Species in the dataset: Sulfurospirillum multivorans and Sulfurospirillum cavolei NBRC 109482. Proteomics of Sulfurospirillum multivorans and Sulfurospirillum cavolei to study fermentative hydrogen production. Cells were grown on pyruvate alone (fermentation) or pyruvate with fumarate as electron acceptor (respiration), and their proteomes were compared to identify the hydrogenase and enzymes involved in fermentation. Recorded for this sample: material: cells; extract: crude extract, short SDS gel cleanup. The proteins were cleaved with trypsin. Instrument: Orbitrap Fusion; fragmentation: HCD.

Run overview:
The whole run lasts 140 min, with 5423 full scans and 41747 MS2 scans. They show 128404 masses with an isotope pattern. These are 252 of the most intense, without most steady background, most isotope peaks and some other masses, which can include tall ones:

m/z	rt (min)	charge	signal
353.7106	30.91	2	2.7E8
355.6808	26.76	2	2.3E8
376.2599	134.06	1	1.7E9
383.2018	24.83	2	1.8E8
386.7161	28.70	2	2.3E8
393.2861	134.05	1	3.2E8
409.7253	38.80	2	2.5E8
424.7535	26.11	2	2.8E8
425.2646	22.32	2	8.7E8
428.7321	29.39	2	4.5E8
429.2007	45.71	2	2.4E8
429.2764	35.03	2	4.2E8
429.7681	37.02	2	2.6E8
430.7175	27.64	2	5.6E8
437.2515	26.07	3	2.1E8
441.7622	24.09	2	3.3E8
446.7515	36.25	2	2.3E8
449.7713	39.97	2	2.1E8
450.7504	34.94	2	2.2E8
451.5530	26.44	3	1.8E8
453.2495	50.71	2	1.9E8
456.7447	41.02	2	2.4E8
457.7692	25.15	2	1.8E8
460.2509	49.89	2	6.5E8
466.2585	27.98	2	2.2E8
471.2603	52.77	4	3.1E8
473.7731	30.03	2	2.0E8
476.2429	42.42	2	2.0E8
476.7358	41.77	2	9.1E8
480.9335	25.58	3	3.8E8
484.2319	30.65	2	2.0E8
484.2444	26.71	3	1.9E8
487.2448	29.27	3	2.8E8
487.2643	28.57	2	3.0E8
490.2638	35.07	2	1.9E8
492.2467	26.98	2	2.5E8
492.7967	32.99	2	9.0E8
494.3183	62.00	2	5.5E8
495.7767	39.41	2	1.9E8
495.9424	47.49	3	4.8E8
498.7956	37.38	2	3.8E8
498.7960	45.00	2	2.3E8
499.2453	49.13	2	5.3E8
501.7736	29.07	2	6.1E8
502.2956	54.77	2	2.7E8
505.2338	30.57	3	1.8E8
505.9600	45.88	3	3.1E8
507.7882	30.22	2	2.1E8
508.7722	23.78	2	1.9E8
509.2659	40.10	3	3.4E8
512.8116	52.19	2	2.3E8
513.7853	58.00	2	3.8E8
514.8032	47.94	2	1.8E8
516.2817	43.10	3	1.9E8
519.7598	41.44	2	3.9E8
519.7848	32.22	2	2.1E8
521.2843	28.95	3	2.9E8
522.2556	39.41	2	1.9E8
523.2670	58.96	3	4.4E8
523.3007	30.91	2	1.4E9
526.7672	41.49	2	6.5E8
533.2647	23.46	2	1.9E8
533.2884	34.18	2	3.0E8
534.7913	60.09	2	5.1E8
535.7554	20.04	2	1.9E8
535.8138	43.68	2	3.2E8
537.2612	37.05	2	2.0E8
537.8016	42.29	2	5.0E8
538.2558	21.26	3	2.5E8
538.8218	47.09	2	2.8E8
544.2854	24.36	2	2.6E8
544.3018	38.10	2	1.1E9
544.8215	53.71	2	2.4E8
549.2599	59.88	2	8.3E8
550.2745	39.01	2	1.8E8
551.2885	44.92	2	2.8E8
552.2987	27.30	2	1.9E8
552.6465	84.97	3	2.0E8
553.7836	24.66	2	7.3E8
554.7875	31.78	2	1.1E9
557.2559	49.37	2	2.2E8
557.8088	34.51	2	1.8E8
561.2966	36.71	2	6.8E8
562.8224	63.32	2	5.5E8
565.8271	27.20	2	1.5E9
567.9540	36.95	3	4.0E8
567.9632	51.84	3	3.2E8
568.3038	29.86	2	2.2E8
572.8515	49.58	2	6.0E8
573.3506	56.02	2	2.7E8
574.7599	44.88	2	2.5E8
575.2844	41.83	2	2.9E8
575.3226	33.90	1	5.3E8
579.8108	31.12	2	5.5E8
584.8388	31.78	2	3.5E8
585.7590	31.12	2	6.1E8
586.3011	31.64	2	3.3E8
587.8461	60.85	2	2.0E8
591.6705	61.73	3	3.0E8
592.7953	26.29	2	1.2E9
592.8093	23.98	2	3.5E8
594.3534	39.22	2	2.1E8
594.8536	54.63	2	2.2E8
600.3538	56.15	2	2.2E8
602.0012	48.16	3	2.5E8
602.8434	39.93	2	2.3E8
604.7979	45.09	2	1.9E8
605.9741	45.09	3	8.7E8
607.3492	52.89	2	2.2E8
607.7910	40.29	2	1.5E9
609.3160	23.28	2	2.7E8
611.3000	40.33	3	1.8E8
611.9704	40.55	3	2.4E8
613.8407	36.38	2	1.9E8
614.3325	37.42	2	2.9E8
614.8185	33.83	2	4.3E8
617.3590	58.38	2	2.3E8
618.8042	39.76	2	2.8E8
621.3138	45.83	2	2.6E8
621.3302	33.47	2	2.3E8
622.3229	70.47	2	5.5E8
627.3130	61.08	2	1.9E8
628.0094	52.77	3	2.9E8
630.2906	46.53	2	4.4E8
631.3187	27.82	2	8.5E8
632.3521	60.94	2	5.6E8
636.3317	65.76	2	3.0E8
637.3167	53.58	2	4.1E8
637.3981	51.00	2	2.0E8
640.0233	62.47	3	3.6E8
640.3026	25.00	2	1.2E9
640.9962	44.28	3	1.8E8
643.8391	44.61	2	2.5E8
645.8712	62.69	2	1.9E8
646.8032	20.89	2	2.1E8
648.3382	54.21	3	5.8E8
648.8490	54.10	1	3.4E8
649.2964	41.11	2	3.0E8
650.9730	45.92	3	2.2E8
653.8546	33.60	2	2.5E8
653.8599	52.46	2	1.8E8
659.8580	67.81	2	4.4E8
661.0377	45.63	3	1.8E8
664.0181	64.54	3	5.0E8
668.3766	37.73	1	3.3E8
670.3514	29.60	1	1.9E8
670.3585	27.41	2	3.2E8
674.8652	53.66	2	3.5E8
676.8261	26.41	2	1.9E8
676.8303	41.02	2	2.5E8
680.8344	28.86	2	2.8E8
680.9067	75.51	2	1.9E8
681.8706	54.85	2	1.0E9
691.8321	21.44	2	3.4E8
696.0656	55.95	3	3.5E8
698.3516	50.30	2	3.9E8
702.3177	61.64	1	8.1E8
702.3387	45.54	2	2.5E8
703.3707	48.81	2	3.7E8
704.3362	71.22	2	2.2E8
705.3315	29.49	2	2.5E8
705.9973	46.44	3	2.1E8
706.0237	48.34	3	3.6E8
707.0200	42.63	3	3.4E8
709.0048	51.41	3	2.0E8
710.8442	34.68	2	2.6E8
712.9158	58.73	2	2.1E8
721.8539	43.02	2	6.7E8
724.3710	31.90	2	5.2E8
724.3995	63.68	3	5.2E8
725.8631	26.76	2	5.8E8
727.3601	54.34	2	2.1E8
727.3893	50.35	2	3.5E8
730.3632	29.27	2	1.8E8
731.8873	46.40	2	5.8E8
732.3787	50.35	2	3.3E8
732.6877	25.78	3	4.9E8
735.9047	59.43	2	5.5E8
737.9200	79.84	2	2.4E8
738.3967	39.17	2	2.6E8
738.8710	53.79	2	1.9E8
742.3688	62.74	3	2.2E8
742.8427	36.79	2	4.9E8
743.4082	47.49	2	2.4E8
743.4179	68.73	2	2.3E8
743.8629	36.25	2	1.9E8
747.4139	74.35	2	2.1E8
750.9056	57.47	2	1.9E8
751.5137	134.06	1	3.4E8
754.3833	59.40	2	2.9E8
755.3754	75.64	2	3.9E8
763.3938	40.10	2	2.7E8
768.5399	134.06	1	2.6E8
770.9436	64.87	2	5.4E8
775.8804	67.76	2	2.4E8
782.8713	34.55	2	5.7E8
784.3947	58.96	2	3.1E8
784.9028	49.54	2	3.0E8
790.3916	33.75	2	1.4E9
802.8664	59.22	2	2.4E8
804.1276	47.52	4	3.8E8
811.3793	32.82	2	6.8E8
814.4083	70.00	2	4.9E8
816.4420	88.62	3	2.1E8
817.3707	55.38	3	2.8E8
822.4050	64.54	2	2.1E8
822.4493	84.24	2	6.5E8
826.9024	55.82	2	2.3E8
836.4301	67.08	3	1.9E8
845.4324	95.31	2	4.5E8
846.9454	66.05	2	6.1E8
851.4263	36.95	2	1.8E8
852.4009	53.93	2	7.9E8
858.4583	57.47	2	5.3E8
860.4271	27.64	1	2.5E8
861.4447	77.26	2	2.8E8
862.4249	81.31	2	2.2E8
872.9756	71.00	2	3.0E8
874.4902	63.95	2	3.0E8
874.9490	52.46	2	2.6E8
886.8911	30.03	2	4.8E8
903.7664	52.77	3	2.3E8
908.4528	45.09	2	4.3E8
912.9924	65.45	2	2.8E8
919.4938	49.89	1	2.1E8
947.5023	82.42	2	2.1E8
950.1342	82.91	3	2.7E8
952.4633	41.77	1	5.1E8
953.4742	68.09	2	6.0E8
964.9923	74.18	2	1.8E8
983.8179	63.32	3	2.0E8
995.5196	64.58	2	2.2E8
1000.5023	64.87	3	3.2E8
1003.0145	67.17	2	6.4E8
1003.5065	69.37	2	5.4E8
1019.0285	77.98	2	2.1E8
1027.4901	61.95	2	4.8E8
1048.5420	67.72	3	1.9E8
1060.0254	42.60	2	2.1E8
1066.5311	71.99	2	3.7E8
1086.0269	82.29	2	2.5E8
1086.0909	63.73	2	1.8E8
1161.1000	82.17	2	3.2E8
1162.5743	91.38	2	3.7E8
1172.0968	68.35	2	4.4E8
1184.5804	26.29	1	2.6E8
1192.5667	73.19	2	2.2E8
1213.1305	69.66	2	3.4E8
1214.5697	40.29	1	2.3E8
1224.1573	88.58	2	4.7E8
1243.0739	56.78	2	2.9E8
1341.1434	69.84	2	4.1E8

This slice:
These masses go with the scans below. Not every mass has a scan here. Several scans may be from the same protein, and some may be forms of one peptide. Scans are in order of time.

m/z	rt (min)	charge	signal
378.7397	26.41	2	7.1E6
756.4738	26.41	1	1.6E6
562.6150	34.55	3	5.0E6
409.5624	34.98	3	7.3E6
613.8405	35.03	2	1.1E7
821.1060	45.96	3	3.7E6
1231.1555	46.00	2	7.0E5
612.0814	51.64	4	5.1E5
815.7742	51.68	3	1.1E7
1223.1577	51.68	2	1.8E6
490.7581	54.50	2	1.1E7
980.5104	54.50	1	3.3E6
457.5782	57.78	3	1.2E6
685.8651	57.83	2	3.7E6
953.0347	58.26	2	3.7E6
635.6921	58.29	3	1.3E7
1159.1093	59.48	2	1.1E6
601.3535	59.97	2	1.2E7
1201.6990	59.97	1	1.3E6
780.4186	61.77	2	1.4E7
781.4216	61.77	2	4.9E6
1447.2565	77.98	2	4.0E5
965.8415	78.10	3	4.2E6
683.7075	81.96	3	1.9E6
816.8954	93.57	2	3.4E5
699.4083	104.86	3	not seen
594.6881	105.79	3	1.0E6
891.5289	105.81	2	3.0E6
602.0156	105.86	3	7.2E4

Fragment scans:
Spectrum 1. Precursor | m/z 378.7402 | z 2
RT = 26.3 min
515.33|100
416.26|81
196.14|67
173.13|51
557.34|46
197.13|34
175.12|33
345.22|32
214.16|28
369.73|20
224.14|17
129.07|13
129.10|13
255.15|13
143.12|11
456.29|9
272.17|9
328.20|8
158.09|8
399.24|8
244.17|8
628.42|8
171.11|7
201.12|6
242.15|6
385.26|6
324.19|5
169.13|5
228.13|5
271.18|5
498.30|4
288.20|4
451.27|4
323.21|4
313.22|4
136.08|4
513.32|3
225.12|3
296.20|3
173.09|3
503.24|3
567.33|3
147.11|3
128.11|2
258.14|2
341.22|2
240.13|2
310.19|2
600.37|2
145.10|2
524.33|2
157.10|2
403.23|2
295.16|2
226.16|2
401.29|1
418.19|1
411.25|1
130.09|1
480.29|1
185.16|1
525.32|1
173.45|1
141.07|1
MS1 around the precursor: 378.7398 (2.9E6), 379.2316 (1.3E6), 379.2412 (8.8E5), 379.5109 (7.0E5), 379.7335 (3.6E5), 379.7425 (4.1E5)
Call: QIVAGIR, probability 0.99
Protein: Methionine--tRNA ligase (metG, A0AA86AME8)
Annotation: 129.07 [AG internal], 143.12 [VA-CO internal], 158.09 [y1-NH3], 171.11 [VA internal], 175.12 [y1], 214.16 [a2], 224.14 [b2-H2O], 225.12 [b2-NH3], 228.13 [VAG internal], 242.15 [b2], 271.18 [y2-NH3], 288.20 [y2], 313.22 [a3], 323.21 [b3-H2O], 324.19 [b3-NH3], 328.20 [y3-NH3], 341.22 [b3], 345.22 [y3], 369.73 [parent-H2O++], 399.24 [y4-NH3], 416.26 [y4], 451.27 [b5-H2O], 498.30 [y5-NH3], 515.33 [y5], 628.42 [y6]

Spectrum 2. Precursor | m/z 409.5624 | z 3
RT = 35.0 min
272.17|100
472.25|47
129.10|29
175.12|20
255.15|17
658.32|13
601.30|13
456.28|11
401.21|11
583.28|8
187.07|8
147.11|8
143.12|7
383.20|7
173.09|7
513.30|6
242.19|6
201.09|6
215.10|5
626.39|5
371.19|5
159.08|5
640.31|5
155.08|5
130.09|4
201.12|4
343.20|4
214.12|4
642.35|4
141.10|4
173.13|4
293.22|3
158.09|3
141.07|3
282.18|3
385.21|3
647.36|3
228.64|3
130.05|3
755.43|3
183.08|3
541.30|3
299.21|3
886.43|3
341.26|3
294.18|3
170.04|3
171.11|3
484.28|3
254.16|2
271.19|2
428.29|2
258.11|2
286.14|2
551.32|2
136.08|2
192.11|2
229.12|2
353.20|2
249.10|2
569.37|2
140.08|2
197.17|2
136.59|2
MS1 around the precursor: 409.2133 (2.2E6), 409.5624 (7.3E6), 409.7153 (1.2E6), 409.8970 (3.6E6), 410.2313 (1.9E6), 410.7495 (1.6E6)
Call: LKVDLGEAEPR, probability 0.99
Protein: Methionine--tRNA ligase (metG, A0AA86AME8)
Annotation: 136.59 [y2++], 143.12 [LG-CO internal], 158.09 [y1-NH3], 159.08 [GE-CO internal], 171.11 [LG internal], 173.09 [EA-CO internal], 175.12 [y1], 183.08 [EA-H2O internal], 187.07 [GE internal], 192.11 [y3-H2O++], 201.09 [EA internal], 201.12 [DL-CO internal], 215.10 [VD internal], 228.64 [b4++], 229.12 [DL internal], 242.19 [b2], 254.16 [y2-H2O], 255.15 [y2-NH3], 258.11 [GEA internal], 272.17 [y2], 286.14 [DLG internal], 341.26 [b3], 343.20 [KVD internal], 371.19 [LGEA internal], 383.20 [y3-H2O], 385.21 [VDLG internal], 401.21 [y3], 428.29 [a4], 456.28 [b4], 472.25 [y4], 569.37 [b5], 583.28 [y5-H2O], 601.30 [y5], 626.39 [b6], 640.31 [y6-H2O], 658.32 [y6], 755.43 [b7], 886.43 [y8]

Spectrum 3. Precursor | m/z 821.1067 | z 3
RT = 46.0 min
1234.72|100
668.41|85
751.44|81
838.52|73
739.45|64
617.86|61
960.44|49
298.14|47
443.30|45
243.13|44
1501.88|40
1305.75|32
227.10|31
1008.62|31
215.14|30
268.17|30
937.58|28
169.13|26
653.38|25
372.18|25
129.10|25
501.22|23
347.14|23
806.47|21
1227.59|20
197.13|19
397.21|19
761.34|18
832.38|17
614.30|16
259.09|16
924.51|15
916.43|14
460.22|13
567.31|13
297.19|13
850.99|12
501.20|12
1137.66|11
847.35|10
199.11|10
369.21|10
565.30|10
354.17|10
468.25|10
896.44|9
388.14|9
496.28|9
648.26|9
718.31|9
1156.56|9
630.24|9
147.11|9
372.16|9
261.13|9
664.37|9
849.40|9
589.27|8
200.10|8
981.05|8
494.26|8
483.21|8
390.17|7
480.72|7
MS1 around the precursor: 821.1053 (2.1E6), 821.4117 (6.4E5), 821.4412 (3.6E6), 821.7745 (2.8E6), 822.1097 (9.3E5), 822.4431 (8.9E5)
Call: IEEELM(ox)AQPVAPEAVVAPQPAKK, probability 0.99
Protein: Methionine--tRNA ligase (metG, A0AA86AME8)
Annotation: 129.10 [y1-H2O], 147.11 [y1], 169.13 [PV-CO internal], 197.13 [PV internal], 199.11 [PE-CO internal], 200.10 [AQ internal], 215.14 [a2], 227.10 [PE internal], 243.13 [b2], 259.09 [EE internal], 261.13 [LM(ox) internal], 268.17 [PVA internal], 297.19 [PAK internal], 298.14 [APE internal], 347.14 [M(ox)AQ internal], 354.17 [b3-H2O], 372.16 [ELM(ox)-H2O internal], 372.18 [b3], 388.14 [EEE internal], 390.17 [ELM(ox) internal], 397.21 [VAPE internal], 443.30 [y4], 460.22 [LM(ox)AQ internal], 483.21 [b4-H2O], 494.26 [PVAPE internal], 496.28 [PEAVV internal], 501.22 [b4], 565.30 [PVAPEA internal], 567.31 [PEAVVA internal], 614.30 [b5], 617.86 [y12++], 653.38 [y13++], 668.41 [y6], 739.45 [y7], 751.44 [y15++], 761.34 [b6], 806.47 [y16-H2O++], 832.38 [b7], 838.52 [y8], 850.99 [y17++], 896.44 [b8-CH4SO], 924.51 [y18++], 937.58 [y9], 960.44 [b8], 981.05 [y19++], 1008.62 [y10], 1137.66 [y11], 1156.56 [b10], 1227.59 [b11], 1234.72 [y12], 1305.75 [y13], 1501.88 [y15]

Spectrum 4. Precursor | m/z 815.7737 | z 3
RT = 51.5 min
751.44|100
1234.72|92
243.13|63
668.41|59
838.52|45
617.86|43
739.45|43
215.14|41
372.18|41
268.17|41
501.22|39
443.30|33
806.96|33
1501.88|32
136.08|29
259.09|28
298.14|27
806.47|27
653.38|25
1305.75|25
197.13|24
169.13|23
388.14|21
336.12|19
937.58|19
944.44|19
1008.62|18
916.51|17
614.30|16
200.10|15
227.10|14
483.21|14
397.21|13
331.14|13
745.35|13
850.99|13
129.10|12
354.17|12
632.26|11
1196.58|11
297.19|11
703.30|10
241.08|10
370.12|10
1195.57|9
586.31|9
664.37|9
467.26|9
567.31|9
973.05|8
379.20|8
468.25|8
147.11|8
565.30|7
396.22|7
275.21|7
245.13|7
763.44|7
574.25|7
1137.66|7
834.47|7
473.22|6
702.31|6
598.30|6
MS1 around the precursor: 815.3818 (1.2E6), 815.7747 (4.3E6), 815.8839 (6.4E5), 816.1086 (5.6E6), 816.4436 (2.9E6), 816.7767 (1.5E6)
Compared with scan 3, this peptide measures about 16.00 Da lighter. The peaks in common include that scan's y11, y12, y12++, y13, y13++, y15, y15++ and y17++. Shifted by that mass, divided by the ion's charge: that scan's b6 to 745.35, b8 to 944.44, y18++ to 916.51, y19++ to 973.05.
Call: IEEELMAQPVAPEAVVAPQPAKK, probability 0.99
Protein: Methionine--tRNA ligase (metG, A0AA86AME8)
Annotation: 129.10 [y1-H2O], 147.11 [y1], 169.13 [PV-CO internal], 197.13 [PV internal], 200.10 [AQ internal], 215.14 [a2], 227.10 [PE internal], 241.08 [EE-H2O internal], 243.13 [b2], 245.13 [LM internal], 259.09 [EE internal], 268.17 [PVA internal], 275.21 [y2], 297.19 [PAK internal], 298.14 [APE internal], 331.14 [MAQ internal], 354.17 [b3-H2O], 370.12 [EEE-H2O internal], 372.18 [b3], 388.14 [EEE internal], 396.22 [AQPV internal], 397.21 [VAPE internal], 443.30 [y4], 473.22 [a4], 483.21 [b4-H2O], 501.22 [b4], 565.30 [PVAPEA internal], 567.31 [PEAVVA internal], 586.31 [a5], 614.30 [b5], 617.86 [y12++], 653.38 [y13++], 668.41 [y6], 739.45 [y7], 745.35 [b6], 751.44 [y15++], 806.47 [y16-H2O++], 806.96 [y16-NH3++], 838.52 [y8], 850.99 [y17++], 916.51 [y18++], 937.58 [y9], 944.44 [b8], 973.05 [y19++], 1008.62 [y10], 1137.66 [y11], 1234.72 [y12], 1305.75 [y13], 1501.88 [y15]

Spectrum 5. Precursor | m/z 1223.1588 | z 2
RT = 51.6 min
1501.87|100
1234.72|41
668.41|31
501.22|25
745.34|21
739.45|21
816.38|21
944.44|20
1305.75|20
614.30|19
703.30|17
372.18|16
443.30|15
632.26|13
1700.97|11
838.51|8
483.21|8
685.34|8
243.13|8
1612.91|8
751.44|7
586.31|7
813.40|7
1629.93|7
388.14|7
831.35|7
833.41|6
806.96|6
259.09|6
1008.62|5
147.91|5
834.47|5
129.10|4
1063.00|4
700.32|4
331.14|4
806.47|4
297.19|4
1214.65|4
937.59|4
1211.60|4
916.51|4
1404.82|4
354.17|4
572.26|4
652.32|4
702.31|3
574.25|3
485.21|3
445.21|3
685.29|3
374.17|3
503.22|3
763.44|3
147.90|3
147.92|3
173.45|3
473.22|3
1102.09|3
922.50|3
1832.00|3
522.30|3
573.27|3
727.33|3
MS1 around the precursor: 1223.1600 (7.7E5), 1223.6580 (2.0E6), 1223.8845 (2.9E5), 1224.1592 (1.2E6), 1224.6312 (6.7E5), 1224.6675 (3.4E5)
The same neutral mass as scan 4, at another charge and at about the same time. Recurring here: that scan's y8, y9, y10, y12, y13, y15, y15++ and y18++.
Call: IEEELMAQPVAPEAVVAPQPAKK, probability 0.99
Protein: Methionine--tRNA ligase (metG, A0AA86AME8)
Annotation: 129.10 [y1-H2O], 243.13 [b2], 259.09 [EE internal], 297.19 [PAK internal], 331.14 [MAQ internal], 354.17 [b3-H2O], 372.18 [b3], 374.17 [ELM internal], 388.14 [EEE internal], 443.30 [y4], 445.21 [ELMA internal], 473.22 [a4], 483.21 [b4-H2O], 501.22 [b4], 503.22 [EELM internal], 522.30 [PQPAK internal], 586.31 [a5], 614.30 [b5], 668.41 [y6], 727.33 [b6-H2O], 739.45 [y7], 745.34 [b6], 751.44 [y15++], 806.47 [y16-H2O++], 806.96 [y16-NH3++], 816.38 [b7], 838.51 [y8], 916.51 [y18++], 937.59 [y9], 944.44 [b8], 1008.62 [y10], 1102.09 [y21++], 1211.60 [b11], 1214.65 [parent-NH3++], 1234.72 [y12], 1305.75 [y13], 1404.82 [y14], 1501.87 [y15], 1612.91 [y16-NH3], 1629.93 [y16], 1700.97 [y17], 1832.00 [y18]

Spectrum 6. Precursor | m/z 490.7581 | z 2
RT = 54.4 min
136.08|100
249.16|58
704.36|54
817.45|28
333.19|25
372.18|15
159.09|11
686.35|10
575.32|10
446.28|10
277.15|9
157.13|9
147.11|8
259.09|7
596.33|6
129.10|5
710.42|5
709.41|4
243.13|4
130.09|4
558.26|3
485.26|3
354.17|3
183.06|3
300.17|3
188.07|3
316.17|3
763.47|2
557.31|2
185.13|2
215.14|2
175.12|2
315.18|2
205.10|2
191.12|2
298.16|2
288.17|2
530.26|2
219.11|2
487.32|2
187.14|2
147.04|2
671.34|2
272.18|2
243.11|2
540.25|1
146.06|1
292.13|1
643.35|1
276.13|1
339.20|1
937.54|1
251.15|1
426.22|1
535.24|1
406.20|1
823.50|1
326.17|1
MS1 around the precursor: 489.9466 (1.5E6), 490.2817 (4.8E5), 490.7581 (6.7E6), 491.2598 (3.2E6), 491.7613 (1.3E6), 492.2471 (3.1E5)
Call: YLEELWK, probability 0.99
Protein: Methionine--tRNA ligase (metG, A0AA86AME8)
Annotation: 129.10 [y1-H2O], 130.09 [y1-NH3], 136.08 [immonium Y], 147.11 [y1], 159.09 [immonium W], 215.14 [LE-CO internal], 243.13 [LE internal], 249.16 [a2], 259.09 [EE internal], 272.18 [LW-CO internal], 277.15 [b2], 300.17 [LW internal], 315.18 [y2-H2O], 316.17 [y2-NH3], 333.19 [y2], 354.17 [LEE-H2O internal], 372.18 [LEE internal], 406.20 [b3], 446.28 [y3], 485.26 [LEEL internal], 535.24 [b4], 557.31 [y4-H2O], 558.26 [EELW internal], 575.32 [y4], 686.35 [y5-H2O], 704.36 [y5], 817.45 [y6]

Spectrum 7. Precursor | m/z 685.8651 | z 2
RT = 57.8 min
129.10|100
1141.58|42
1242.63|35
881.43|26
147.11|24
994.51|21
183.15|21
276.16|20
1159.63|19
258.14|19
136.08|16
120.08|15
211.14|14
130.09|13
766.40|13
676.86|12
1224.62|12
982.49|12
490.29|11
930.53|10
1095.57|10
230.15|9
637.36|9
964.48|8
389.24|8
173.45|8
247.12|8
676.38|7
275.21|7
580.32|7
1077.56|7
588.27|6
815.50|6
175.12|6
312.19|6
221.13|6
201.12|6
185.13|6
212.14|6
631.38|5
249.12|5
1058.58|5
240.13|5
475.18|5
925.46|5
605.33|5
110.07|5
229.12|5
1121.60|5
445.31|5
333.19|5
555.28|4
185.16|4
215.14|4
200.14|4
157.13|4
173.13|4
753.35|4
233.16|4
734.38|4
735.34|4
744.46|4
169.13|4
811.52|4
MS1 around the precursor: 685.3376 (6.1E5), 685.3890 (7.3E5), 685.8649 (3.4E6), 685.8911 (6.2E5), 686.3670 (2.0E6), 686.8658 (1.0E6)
Call: KTFLDEFTIEK, probability 0.99
Protein: Methionine--tRNA ligase (metG, A0AA86AME8)
Annotation: 120.08 [immonium F], 129.10 [y1-H2O], 130.09 [y1-NH3], 147.11 [y1], 201.12 [LD-CO internal], 212.14 [b2-H2O], 215.14 [TI internal], 221.13 [TF-CO internal], 229.12 [LD internal], 230.15 [b2], 249.12 [TF internal], 258.14 [y2-H2O], 276.16 [y2], 389.24 [y3], 490.29 [y4], 605.33 [b5], 637.36 [y5], 676.86 [parent-H2O++], 734.38 [b6], 766.40 [y6], 964.48 [b8-H2O], 982.49 [b8], 994.51 [y8], 1077.56 [b9-H2O], 1095.57 [b9], 1141.58 [y9], 1224.62 [b10], 1242.63 [y10]

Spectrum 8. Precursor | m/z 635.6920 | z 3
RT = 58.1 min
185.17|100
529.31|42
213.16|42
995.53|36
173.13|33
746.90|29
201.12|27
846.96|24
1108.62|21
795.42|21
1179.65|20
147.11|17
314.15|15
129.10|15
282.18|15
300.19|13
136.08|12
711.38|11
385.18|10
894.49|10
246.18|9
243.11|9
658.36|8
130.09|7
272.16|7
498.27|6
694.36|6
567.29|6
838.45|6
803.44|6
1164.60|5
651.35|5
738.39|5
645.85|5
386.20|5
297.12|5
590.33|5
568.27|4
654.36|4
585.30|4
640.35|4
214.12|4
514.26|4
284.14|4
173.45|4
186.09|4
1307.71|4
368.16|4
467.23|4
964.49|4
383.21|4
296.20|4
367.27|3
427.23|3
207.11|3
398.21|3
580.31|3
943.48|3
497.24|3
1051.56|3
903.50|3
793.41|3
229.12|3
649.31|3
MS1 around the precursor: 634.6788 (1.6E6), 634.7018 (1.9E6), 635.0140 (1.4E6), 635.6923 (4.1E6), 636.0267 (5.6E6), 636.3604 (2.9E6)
Call: VLSIANQAITVHEPWVK, probability 0.99
Protein: Methionine--tRNA ligase (metG, A0AA86AME8)
Annotation: 129.10 [y1-H2O], 130.09 [y1-NH3], 147.11 [y1], 173.13 [LS-CO internal], 185.17 [a2], 186.09 [AN internal], 201.12 [LS internal], 213.16 [b2], 243.11 [NQ internal], 246.18 [y2], 272.16 [SIA internal], 282.18 [b3-H2O], 284.14 [PW internal], 300.19 [b3], 314.15 [ANQ internal], 383.21 [PWV internal], 385.18 [ANQA internal], 386.20 [SIAN internal], 398.21 [y6++], 427.23 [IANQ internal], 467.23 [TVHE internal], 498.27 [y8++], 529.31 [y4], 590.33 [y10++], 640.35 [y5-H2O], 645.85 [y11-NH3++], 654.36 [y11++], 658.36 [y5], 711.38 [y12++], 738.39 [y13-NH3++], 746.90 [y13++], 795.42 [y6], 803.44 [y14++], 838.45 [y15-NH3++], 846.96 [y15++], 894.49 [y7], 903.50 [y16++], 995.53 [y8], 1108.62 [y9], 1179.65 [y10], 1307.71 [y11]

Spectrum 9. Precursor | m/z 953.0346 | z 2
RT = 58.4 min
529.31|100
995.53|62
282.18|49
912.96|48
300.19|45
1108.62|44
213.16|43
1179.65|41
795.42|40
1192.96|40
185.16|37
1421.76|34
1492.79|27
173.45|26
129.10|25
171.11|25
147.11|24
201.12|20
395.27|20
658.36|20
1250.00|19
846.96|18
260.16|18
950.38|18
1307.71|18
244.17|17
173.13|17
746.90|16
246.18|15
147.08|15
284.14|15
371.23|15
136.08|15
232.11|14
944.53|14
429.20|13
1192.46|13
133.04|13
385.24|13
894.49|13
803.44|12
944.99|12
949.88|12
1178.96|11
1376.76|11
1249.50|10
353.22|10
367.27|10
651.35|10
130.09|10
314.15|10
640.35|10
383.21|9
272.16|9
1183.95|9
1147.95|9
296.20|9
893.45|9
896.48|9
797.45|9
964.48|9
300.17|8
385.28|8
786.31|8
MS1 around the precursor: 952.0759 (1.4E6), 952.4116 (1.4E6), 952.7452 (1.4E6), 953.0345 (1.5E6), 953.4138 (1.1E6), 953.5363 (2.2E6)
The same neutral mass as scan 8, in a different charge state and at about the same time. Recurring here: that scan's y7, y8, y9, y10, y11, y13++, y14++ and y15++.
Call: VLSIANQAITVHEPWVK, probability 0.99
Protein: Methionine--tRNA ligase (metG, A0AA86AME8)
Annotation: 129.10 [y1-H2O], 130.09 [y1-NH3], 147.11 [y1], 173.13 [LS-CO internal], 185.16 [a2], 201.12 [LS internal], 213.16 [b2], 246.18 [y2], 272.16 [SIA internal], 282.18 [b3-H2O], 284.14 [PW internal], 300.19 [b3], 314.15 [ANQ internal], 383.21 [PWV internal], 385.24 [LSIA internal], 395.27 [b4-H2O], 529.31 [y4], 640.35 [y5-H2O], 658.36 [y5], 746.90 [y13++], 795.42 [y6], 797.45 [b8], 803.44 [y14++], 846.96 [y15++], 894.49 [y7], 944.53 [parent-NH3++], 995.53 [y8], 1108.62 [y9], 1179.65 [y10], 1307.71 [y11], 1376.76 [b13], 1421.76 [y12], 1492.79 [y13]

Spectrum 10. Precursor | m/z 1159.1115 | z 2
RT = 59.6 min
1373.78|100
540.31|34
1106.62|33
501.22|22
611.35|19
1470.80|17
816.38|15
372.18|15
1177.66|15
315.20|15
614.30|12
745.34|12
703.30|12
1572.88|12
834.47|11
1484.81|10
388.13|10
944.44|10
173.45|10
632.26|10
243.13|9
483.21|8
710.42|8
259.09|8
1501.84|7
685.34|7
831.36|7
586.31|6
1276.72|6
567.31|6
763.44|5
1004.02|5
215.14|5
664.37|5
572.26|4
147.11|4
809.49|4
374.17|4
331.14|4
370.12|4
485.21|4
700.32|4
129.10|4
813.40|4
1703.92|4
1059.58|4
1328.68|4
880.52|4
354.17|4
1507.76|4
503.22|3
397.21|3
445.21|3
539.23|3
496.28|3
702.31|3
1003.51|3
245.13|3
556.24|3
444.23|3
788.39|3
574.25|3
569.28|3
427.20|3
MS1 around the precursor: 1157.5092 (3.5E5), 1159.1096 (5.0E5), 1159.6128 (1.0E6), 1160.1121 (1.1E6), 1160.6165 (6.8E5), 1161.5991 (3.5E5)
Relative to scan 4, the neutral mass is about 128.09 Da lighter. Recurring here: scan 4's b2, b3, b4, b5, b6, b8 and y1. Moved by the same mass: that scan's y4 to 315.20 (y3 here), y6 to 540.31 (y5 here), y7 to 611.35 (y6 here), y8 to 710.42 (y7 here), y9 to 809.49 (y8 here).
Call: IEEELMAQPVAPEAVVAPQPAK, probability 0.99
Protein: Methionine--tRNA ligase (metG, A0AA86AME8)
Annotation: 129.10 [y1-H2O], 147.11 [y1], 215.14 [a2], 243.13 [b2], 245.13 [LM internal], 259.09 [EE internal], 315.20 [y3], 331.14 [MAQ internal], 354.17 [b3-H2O], 370.12 [EEE-H2O internal], 372.18 [b3], 374.17 [ELM internal], 388.13 [EEE internal], 397.21 [VAPE internal], 444.23 [LMAQ internal], 445.21 [ELMA internal], 483.21 [b4-H2O], 496.28 [PEAVV internal], 501.22 [b4], 503.22 [EELM internal], 540.31 [y5], 567.31 [PEAVVA internal], 586.31 [a5], 611.35 [y6], 614.30 [b5], 710.42 [y7], 745.34 [b6], 788.39 [a7], 809.49 [y8], 816.38 [b7], 880.52 [y9], 944.44 [b8], 1106.62 [y11], 1177.66 [y12], 1276.72 [y13], 1373.78 [y14], 1484.81 [y15-NH3], 1501.84 [y15], 1572.88 [y16], 1703.92 [y17]

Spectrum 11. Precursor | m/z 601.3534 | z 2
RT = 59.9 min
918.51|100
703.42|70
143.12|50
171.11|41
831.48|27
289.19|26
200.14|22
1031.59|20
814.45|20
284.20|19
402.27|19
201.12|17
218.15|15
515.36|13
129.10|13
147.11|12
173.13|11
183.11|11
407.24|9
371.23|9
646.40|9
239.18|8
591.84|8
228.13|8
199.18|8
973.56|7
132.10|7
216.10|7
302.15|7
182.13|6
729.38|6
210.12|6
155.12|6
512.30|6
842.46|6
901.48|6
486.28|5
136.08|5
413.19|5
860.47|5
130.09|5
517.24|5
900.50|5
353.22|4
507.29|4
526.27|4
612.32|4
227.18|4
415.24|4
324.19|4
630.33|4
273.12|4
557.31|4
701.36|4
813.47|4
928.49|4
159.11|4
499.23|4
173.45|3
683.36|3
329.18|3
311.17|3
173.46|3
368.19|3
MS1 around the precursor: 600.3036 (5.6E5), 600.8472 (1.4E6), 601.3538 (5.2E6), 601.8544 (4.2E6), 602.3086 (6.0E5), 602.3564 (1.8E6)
Call: GLLSQGMLLAAK, probability 0.99
Protein: Methionine--tRNA ligase (metG, A0AA86AME8)
Annotation: 129.10 [y1-H2O], 130.09 [y1-NH3], 143.12 [a2], 147.11 [y1], 171.11 [b2], 199.18 [LL-CO internal], 200.14 [y2-H2O], 201.12 [y2-NH3], 216.10 [SQ internal], 218.15 [y2], 227.18 [LL internal], 273.12 [SQG internal], 284.20 [b3], 289.19 [y3], 302.15 [GML internal], 311.17 [LSQ-H2O internal], 329.18 [LSQ internal], 353.22 [b4-H2O], 371.23 [b4], 402.27 [y4], 415.24 [GMLL internal], 507.29 [y10-H2O++], 515.36 [y5], 646.40 [y6], 703.42 [y7], 814.45 [y8-NH3], 831.48 [y8], 900.50 [y9-H2O], 901.48 [y9-NH3], 918.51 [y9], 1031.59 [y10]

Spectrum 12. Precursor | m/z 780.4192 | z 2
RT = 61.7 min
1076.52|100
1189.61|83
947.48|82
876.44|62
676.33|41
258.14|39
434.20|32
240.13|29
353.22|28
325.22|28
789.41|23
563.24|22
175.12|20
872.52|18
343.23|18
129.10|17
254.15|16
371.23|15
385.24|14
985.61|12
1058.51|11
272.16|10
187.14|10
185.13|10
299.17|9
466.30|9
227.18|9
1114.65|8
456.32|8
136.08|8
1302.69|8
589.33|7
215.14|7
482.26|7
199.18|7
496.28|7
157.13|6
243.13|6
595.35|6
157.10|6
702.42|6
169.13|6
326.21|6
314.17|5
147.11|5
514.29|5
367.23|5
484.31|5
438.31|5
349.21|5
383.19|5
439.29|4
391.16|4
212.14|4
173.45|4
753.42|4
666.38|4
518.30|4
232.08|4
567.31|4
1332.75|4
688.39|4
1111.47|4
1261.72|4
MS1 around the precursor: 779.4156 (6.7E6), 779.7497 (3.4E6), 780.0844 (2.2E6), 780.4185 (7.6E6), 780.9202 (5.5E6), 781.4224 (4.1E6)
Call: VGTILEASILEGSDR, probability 0.99
Protein: Methionine--tRNA ligase (metG, A0AA86AME8)
Annotation: 129.10 [a2], 157.10 [b2], 175.12 [y1], 187.14 [TI-CO internal], 199.18 [IL-CO internal], 215.14 [TI internal], 227.18 [IL internal], 240.13 [b3-H2O], 243.13 [LE internal], 254.15 [GTI-H2O internal], 258.14 [b3], 272.16 [GTI internal], 314.17 [LEA internal], 343.23 [a4], 353.22 [b4-H2O], 371.23 [b4], 385.24 [GTIL internal], 434.20 [y4], 456.32 [a5], 466.30 [b5-H2O], 484.31 [b5], 563.24 [y5], 595.35 [b6-H2O], 666.38 [b7-H2O], 676.33 [y6], 753.42 [b8-H2O], 789.41 [y7], 876.44 [y8], 947.48 [y9], 1058.51 [y10-H2O], 1076.52 [y10], 1189.61 [y11], 1302.69 [y12]

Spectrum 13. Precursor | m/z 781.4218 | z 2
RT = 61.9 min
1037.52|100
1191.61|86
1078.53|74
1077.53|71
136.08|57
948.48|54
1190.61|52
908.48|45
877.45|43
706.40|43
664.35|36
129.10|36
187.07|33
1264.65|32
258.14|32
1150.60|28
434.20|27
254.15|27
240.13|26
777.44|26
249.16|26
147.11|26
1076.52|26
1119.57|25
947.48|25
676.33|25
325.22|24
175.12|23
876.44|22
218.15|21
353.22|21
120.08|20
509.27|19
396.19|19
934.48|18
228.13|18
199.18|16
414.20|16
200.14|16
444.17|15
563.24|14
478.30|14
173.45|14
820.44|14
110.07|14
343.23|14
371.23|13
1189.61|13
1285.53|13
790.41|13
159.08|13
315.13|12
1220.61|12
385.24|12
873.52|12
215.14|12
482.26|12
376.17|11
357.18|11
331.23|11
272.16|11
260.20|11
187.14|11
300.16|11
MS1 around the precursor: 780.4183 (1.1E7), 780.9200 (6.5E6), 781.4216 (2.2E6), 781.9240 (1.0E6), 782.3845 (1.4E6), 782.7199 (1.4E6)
Call: VGTILEASILEGSDR at M+2, probability 0.99
Protein: Methionine--tRNA ligase (metG, A0AA86AME8)
Annotation: 129.10 [a2], 175.12 [y1], 240.13 [b3-H2O], 258.14 [b3], 343.23 [a4], 353.22 [b4-H2O], 371.23 [b4], 434.20 [y4], 563.24 [y5], 676.33 [y6], 876.44 [y8], 877.45 [y8 isotope], 947.48 [y9], 948.48 [y9 isotope], 1076.52 [y10], 1077.53 [y10 isotope], 1078.53 [y10 2nd isotope], 1189.61 [y11], 1190.61 [y11 isotope], 1191.61 [y11 2nd isotope]

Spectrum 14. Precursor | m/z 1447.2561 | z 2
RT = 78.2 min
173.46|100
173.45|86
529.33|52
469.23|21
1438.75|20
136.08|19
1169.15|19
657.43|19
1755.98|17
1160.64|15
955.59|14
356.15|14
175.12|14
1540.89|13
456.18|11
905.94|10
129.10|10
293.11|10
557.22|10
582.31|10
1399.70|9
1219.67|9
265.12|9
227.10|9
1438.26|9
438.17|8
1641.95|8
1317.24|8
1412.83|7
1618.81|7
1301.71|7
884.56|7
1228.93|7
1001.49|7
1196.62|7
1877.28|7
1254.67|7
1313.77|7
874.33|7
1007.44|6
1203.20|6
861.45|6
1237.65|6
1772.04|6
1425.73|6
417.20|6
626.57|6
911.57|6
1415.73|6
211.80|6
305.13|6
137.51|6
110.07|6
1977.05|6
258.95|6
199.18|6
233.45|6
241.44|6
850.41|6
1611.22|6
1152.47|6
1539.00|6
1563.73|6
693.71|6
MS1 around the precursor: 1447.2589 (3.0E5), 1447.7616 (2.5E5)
Call: EYYTPEELINTQVC(cam)VVANLKPATIK, probability 0.99
Protein: Methionine--tRNA ligase (metG, A0AA86AME8)
Annotation: 129.10 [y1-H2O], 136.08 [immonium Y], 265.12 [a2], 293.11 [b2], 356.15 [PEE internal], 438.17 [b3-H2O], 456.18 [b3], 469.23 [PEEL internal], 529.33 [y5], 557.22 [b4], 582.31 [PEELI internal], 657.43 [y6], 884.56 [y8], 955.59 [y9], 1007.44 [b8-H2O], 1160.64 [y21-NH3++], 1169.15 [y21++], 1219.67 [y22++], 1313.77 [y12], 1412.83 [y13], 1438.26 [parent-H2O++], 1438.75 [parent-NH3++], 1540.89 [y14], 1563.73 [b13-NH3], 1641.95 [y15], 1755.98 [y16]

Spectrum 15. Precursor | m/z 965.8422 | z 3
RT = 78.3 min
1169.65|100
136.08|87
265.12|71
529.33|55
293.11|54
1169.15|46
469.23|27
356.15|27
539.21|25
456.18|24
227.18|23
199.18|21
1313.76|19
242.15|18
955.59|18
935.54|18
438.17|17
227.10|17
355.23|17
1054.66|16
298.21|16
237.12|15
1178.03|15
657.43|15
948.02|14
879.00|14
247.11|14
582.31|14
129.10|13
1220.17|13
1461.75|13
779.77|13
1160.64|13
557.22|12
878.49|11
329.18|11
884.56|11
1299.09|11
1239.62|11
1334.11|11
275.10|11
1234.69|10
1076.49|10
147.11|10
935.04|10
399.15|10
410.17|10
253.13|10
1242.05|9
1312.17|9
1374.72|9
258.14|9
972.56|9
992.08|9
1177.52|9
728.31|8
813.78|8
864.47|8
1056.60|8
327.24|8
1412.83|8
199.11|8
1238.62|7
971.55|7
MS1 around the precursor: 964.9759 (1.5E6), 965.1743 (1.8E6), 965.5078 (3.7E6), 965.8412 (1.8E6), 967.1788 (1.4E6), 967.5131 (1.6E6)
Call: EYYTPEELINTQVC(cam)VVANLKPATIK at M+2, probability 0.95
Protein: Methionine--tRNA ligase (metG, A0AA86AME8)
Annotation: 129.10 [y1-H2O], 136.08 [immonium Y], 147.11 [y1], 199.11 [TP internal], 199.18 [LI-CO internal], 227.10 [PE internal], 227.18 [LI internal], 265.12 [a2], 275.10 [b2-H2O], 293.11 [b2], 329.18 [INT internal], 356.15 [PEE internal], 438.17 [b3-H2O], 456.18 [b3], 469.23 [PEEL internal], 529.33 [y5], 539.21 [b4-H2O], 557.22 [b4], 582.31 [PEELI internal], 657.43 [y6], 878.49 [y16++], 879.00 [y16++ isotope], 884.56 [y8], 935.04 [y17++], 935.54 [y17++ isotope], 955.59 [y9], 1054.66 [y10], 1160.64 [y21-NH3++], 1169.15 [y21++], 1169.65 [y21++ isotope], 1313.76 [y12], 1412.83 [y13]

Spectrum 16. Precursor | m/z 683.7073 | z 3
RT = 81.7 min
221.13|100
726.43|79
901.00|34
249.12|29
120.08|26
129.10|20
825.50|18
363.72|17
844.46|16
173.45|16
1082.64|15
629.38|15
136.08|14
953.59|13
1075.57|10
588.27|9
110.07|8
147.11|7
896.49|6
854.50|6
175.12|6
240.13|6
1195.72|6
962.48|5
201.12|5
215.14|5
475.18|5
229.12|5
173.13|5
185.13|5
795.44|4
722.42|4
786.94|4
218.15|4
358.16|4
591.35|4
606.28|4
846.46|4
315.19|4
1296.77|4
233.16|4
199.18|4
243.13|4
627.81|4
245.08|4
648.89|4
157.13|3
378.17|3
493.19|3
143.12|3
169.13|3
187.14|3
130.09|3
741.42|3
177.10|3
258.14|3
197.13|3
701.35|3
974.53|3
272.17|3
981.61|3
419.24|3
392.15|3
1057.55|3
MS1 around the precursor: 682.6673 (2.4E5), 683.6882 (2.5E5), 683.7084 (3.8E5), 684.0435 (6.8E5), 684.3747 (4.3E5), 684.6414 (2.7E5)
Call: TFLDEFTIEKVPPLFPR, probability 0.99
Protein: Methionine--tRNA ligase (metG, A0AA86AME8)
Annotation: 120.08 [immonium F], 169.13 [VP-CO internal], 175.12 [y1], 187.14 [TI-CO internal], 197.13 [VP internal], 201.12 [LD-CO internal], 215.14 [TI internal], 221.13 [a2], 229.12 [LD internal], 240.13 [EK-H2O internal], 243.13 [IE internal], 245.08 [DE internal], 249.12 [b2], 258.14 [EK internal], 272.17 [y2], 315.19 [y5++], 358.16 [LDE internal], 363.72 [y6++], 378.17 [EFT internal], 392.15 [DEF internal], 419.24 [y3], 493.19 [DEFT internal], 588.27 [b5-H2O], 606.28 [b5], 629.38 [y5], 648.89 [y11++], 722.42 [y12++], 726.43 [y6], 786.94 [y13++], 825.50 [y7], 844.46 [y14++], 901.00 [y15++], 953.59 [y8], 974.53 [y16++], 1082.64 [y9], 1195.72 [y10], 1296.77 [y11]
Likely co-fragmented peptide: KLVEVGDIISVTGFPFVTK (3+, m/z 683.73): 147.11 [y1], 591.35 [y5], 741.42 [b7], 795.44 [y7], 854.50 [b8], 896.49 [y8]

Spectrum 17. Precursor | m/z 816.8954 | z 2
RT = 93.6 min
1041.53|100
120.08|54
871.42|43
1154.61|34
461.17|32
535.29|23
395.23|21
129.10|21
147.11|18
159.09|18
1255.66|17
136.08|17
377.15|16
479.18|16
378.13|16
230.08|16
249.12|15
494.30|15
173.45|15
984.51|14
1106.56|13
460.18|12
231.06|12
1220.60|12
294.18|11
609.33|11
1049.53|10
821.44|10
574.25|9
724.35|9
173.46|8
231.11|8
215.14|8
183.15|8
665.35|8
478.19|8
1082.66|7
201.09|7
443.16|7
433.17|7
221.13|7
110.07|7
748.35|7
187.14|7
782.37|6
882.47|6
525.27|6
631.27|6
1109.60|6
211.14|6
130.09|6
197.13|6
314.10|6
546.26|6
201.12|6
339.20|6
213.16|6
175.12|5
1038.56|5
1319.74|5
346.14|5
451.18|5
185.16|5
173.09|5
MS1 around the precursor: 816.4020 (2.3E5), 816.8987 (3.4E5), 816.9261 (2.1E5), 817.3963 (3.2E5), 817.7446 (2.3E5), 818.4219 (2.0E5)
Call: no confident match

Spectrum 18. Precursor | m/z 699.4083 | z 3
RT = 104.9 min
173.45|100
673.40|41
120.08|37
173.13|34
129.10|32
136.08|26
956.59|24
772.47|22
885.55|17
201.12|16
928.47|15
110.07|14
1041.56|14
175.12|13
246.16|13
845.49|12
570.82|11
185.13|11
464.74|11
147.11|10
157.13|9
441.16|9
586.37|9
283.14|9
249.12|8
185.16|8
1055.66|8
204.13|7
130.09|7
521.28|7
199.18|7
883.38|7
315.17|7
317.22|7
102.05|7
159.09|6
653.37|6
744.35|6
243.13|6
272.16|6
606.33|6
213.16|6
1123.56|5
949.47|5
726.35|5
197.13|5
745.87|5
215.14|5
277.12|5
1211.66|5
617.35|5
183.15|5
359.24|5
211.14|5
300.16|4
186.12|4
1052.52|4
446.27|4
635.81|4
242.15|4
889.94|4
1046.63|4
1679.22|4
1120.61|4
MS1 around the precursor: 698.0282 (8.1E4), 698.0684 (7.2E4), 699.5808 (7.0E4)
Call: EGKTEQALALVALVSNILAR, probability 0.99
Protein: Methionine--tRNA ligase (metG, A0AA86AME8)
Annotation: 102.05 [a1], 175.12 [y1], 246.16 [y2], 315.17 [b3], 359.24 [y3], 464.74 [b9++], 521.28 [b10++], 570.82 [b11++], 586.37 [y5], 606.33 [b12++], 673.40 [y6], 726.35 [b7-H2O], 744.35 [b7], 772.47 [y7], 885.55 [y8], 928.47 [b9], 956.59 [y9], 1041.56 [b10], 1055.66 [y10], 1211.66 [b12]

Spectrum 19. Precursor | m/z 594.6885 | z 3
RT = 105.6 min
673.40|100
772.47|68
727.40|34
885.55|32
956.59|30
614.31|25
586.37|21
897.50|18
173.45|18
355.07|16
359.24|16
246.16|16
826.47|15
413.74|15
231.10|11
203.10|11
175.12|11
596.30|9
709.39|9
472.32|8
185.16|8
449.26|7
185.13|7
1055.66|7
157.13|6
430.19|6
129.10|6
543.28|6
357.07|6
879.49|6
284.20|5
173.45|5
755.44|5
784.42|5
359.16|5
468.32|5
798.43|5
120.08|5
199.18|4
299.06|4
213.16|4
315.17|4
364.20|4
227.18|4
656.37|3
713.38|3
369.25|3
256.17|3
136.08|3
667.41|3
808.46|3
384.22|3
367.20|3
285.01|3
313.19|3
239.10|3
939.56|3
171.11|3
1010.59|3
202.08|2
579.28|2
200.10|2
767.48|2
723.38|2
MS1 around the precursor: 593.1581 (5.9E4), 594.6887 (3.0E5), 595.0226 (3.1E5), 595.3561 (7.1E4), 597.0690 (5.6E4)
Relative to scan 18, the neutral mass is about 314.16 Da lighter. The peaks in common include that scan's y2, y3, y5, y6, y7, y8, y9 and y10. Moved by the same mass: scan 18's b7 to 430.19 (b4 here), b9 to 614.31 (b6 here), b10 to 727.40 (b7 here), b12 to 897.50 (b9 here).
Call: TEQALALVALVSNILAR, probability 0.99
Protein: Methionine--tRNA ligase (metG, A0AA86AME8)
Annotation: 157.13 [AL-CO internal], 171.11 [VA internal], 175.12 [y1], 185.13 [AL internal], 185.16 [LV-CO internal], 199.18 [IL-CO internal], 200.10 [QA internal], 202.08 [SN internal], 203.10 [a2], 213.16 [LV internal], 227.18 [IL internal], 231.10 [b2], 246.16 [y2], 256.17 [ALA internal], 284.20 [ALV internal], 313.19 [QAL internal], 315.17 [SNI internal], 359.16 [b3], 359.24 [y3], 369.25 [ALAL internal], 384.22 [QALA internal], 430.19 [b4], 472.32 [y4], 543.28 [b5], 586.37 [y5], 596.30 [b6-H2O], 614.31 [b6], 656.37 [y6-NH3], 673.40 [y6], 709.39 [b7-H2O], 727.40 [b7], 755.44 [y7-NH3], 767.48 [y15-H2O++], 772.47 [y7], 808.46 [b8-H2O], 826.47 [b8], 879.49 [b9-H2O], 885.55 [y8], 897.50 [b9], 939.56 [y9-NH3], 956.59 [y9], 1010.59 [b10], 1055.66 [y10]

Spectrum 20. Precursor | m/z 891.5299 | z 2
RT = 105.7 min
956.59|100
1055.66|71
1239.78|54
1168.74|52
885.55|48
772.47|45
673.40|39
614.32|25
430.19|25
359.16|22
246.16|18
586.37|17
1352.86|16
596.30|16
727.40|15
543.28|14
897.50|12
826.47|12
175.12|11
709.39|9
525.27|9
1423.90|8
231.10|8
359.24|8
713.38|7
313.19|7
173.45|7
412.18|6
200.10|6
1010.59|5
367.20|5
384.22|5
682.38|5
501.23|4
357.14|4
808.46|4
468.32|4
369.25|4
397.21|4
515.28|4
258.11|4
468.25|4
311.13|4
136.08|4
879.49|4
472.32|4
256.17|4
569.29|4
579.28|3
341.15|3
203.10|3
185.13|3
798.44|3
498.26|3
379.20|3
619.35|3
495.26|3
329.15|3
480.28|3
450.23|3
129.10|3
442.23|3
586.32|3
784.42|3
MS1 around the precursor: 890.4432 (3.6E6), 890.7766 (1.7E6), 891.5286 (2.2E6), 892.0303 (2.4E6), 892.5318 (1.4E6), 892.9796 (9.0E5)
Same neutral mass as scan 19, in a different charge state and at about the same time. Shared peaks include that scan's y3, y4, y5, y6, y7, y8, y9 and y10.
Call: TEQALALVALVSNILAR, probability 0.99
Protein: Methionine--tRNA ligase (metG, A0AA86AME8)
Annotation: 175.12 [y1], 185.13 [AL internal], 200.10 [QA internal], 203.10 [a2], 231.10 [b2], 246.16 [y2], 256.17 [ALA internal], 258.11 [EQ internal], 311.13 [EQA-H2O internal], 313.19 [QAL internal], 329.15 [EQA internal], 341.15 [b3-H2O], 359.16 [b3], 359.24 [y3], 369.25 [ALAL internal], 384.22 [QALA internal], 412.18 [b4-H2O], 430.19 [b4], 442.23 [EQAL internal], 472.32 [y4], 515.28 [a5], 525.27 [b5-H2O], 543.28 [b5], 586.32 [a6], 586.37 [y5], 596.30 [b6-H2O], 614.32 [b6], 673.40 [y6], 709.39 [b7-H2O], 727.40 [b7], 772.47 [y7], 808.46 [b8-H2O], 826.47 [b8], 879.49 [b9-H2O], 885.55 [y8], 897.50 [b9], 956.59 [y9], 1010.59 [b10], 1055.66 [y10], 1168.74 [y11], 1239.78 [y12], 1352.86 [y13], 1423.90 [y14]

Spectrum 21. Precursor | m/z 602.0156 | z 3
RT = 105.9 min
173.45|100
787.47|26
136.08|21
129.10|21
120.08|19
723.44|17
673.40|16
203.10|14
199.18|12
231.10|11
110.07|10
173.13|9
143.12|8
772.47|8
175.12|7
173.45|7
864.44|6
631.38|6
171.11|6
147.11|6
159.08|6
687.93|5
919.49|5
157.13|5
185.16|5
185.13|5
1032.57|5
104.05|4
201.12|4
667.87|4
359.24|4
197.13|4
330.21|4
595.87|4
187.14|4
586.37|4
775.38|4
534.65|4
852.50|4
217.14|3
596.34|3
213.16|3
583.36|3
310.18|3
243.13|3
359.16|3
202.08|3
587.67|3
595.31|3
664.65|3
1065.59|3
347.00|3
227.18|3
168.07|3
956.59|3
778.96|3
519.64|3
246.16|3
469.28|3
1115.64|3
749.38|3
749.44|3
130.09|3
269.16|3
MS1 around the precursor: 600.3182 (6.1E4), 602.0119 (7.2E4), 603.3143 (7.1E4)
Call: none found

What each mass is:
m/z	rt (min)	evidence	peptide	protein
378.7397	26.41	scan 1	QIVAGIR	metG
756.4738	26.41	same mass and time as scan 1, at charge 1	QIVAGIR	metG
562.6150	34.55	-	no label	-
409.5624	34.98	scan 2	LKVDLGEAEPR	metG
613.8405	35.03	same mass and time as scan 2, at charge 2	LKVDLGEAEPR	metG
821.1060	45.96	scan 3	IEEELM(ox)AQPVAPEAVVAPQPAKK	metG
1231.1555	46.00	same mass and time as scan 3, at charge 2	IEEELM(ox)AQPVAPEAVVAPQPAKK	metG
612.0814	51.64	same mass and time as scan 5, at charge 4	IEEELMAQPVAPEAVVAPQPAKK	metG
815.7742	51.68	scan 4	IEEELMAQPVAPEAVVAPQPAKK	metG
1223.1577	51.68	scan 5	IEEELMAQPVAPEAVVAPQPAKK	metG
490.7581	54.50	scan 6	YLEELWK	metG
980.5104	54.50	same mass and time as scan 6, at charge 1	YLEELWK	metG
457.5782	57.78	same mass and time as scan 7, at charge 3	KTFLDEFTIEK	metG
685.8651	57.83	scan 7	KTFLDEFTIEK	metG
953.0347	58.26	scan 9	VLSIANQAITVHEPWVK	metG
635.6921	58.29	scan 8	VLSIANQAITVHEPWVK	metG
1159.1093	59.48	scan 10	IEEELMAQPVAPEAVVAPQPAK	metG
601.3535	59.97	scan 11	GLLSQGMLLAAK	metG
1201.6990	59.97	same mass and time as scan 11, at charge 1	GLLSQGMLLAAK	metG
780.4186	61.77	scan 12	VGTILEASILEGSDR	metG
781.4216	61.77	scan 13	VGTILEASILEGSDR at M+2	metG
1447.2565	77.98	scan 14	EYYTPEELINTQVC(cam)VVANLKPATIK	metG
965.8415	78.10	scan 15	EYYTPEELINTQVC(cam)VVANLKPATIK at M+2	metG
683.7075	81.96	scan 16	TFLDEFTIEKVPPLFPR	metG
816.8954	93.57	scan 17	no label	-
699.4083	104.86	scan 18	EGKTEQALALVALVSNILAR	metG
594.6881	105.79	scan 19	TEQALALVALVSNILAR	metG
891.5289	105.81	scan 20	TEQALALVALVSNILAR	metG
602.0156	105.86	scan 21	no label	-

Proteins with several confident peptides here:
- Scans 1, 2, 3, 4, 5, 6, 7, 8, 9, 10, 11, 12, 13, 14, 15, 16, 18, 19 and 20: 13 peptides of Methionine--tRNA ligase (metG, A0AA86AME8). These scans cover residues 408-431, 434-453, 489-529, 552-566 and 570-624 of its 645 residues.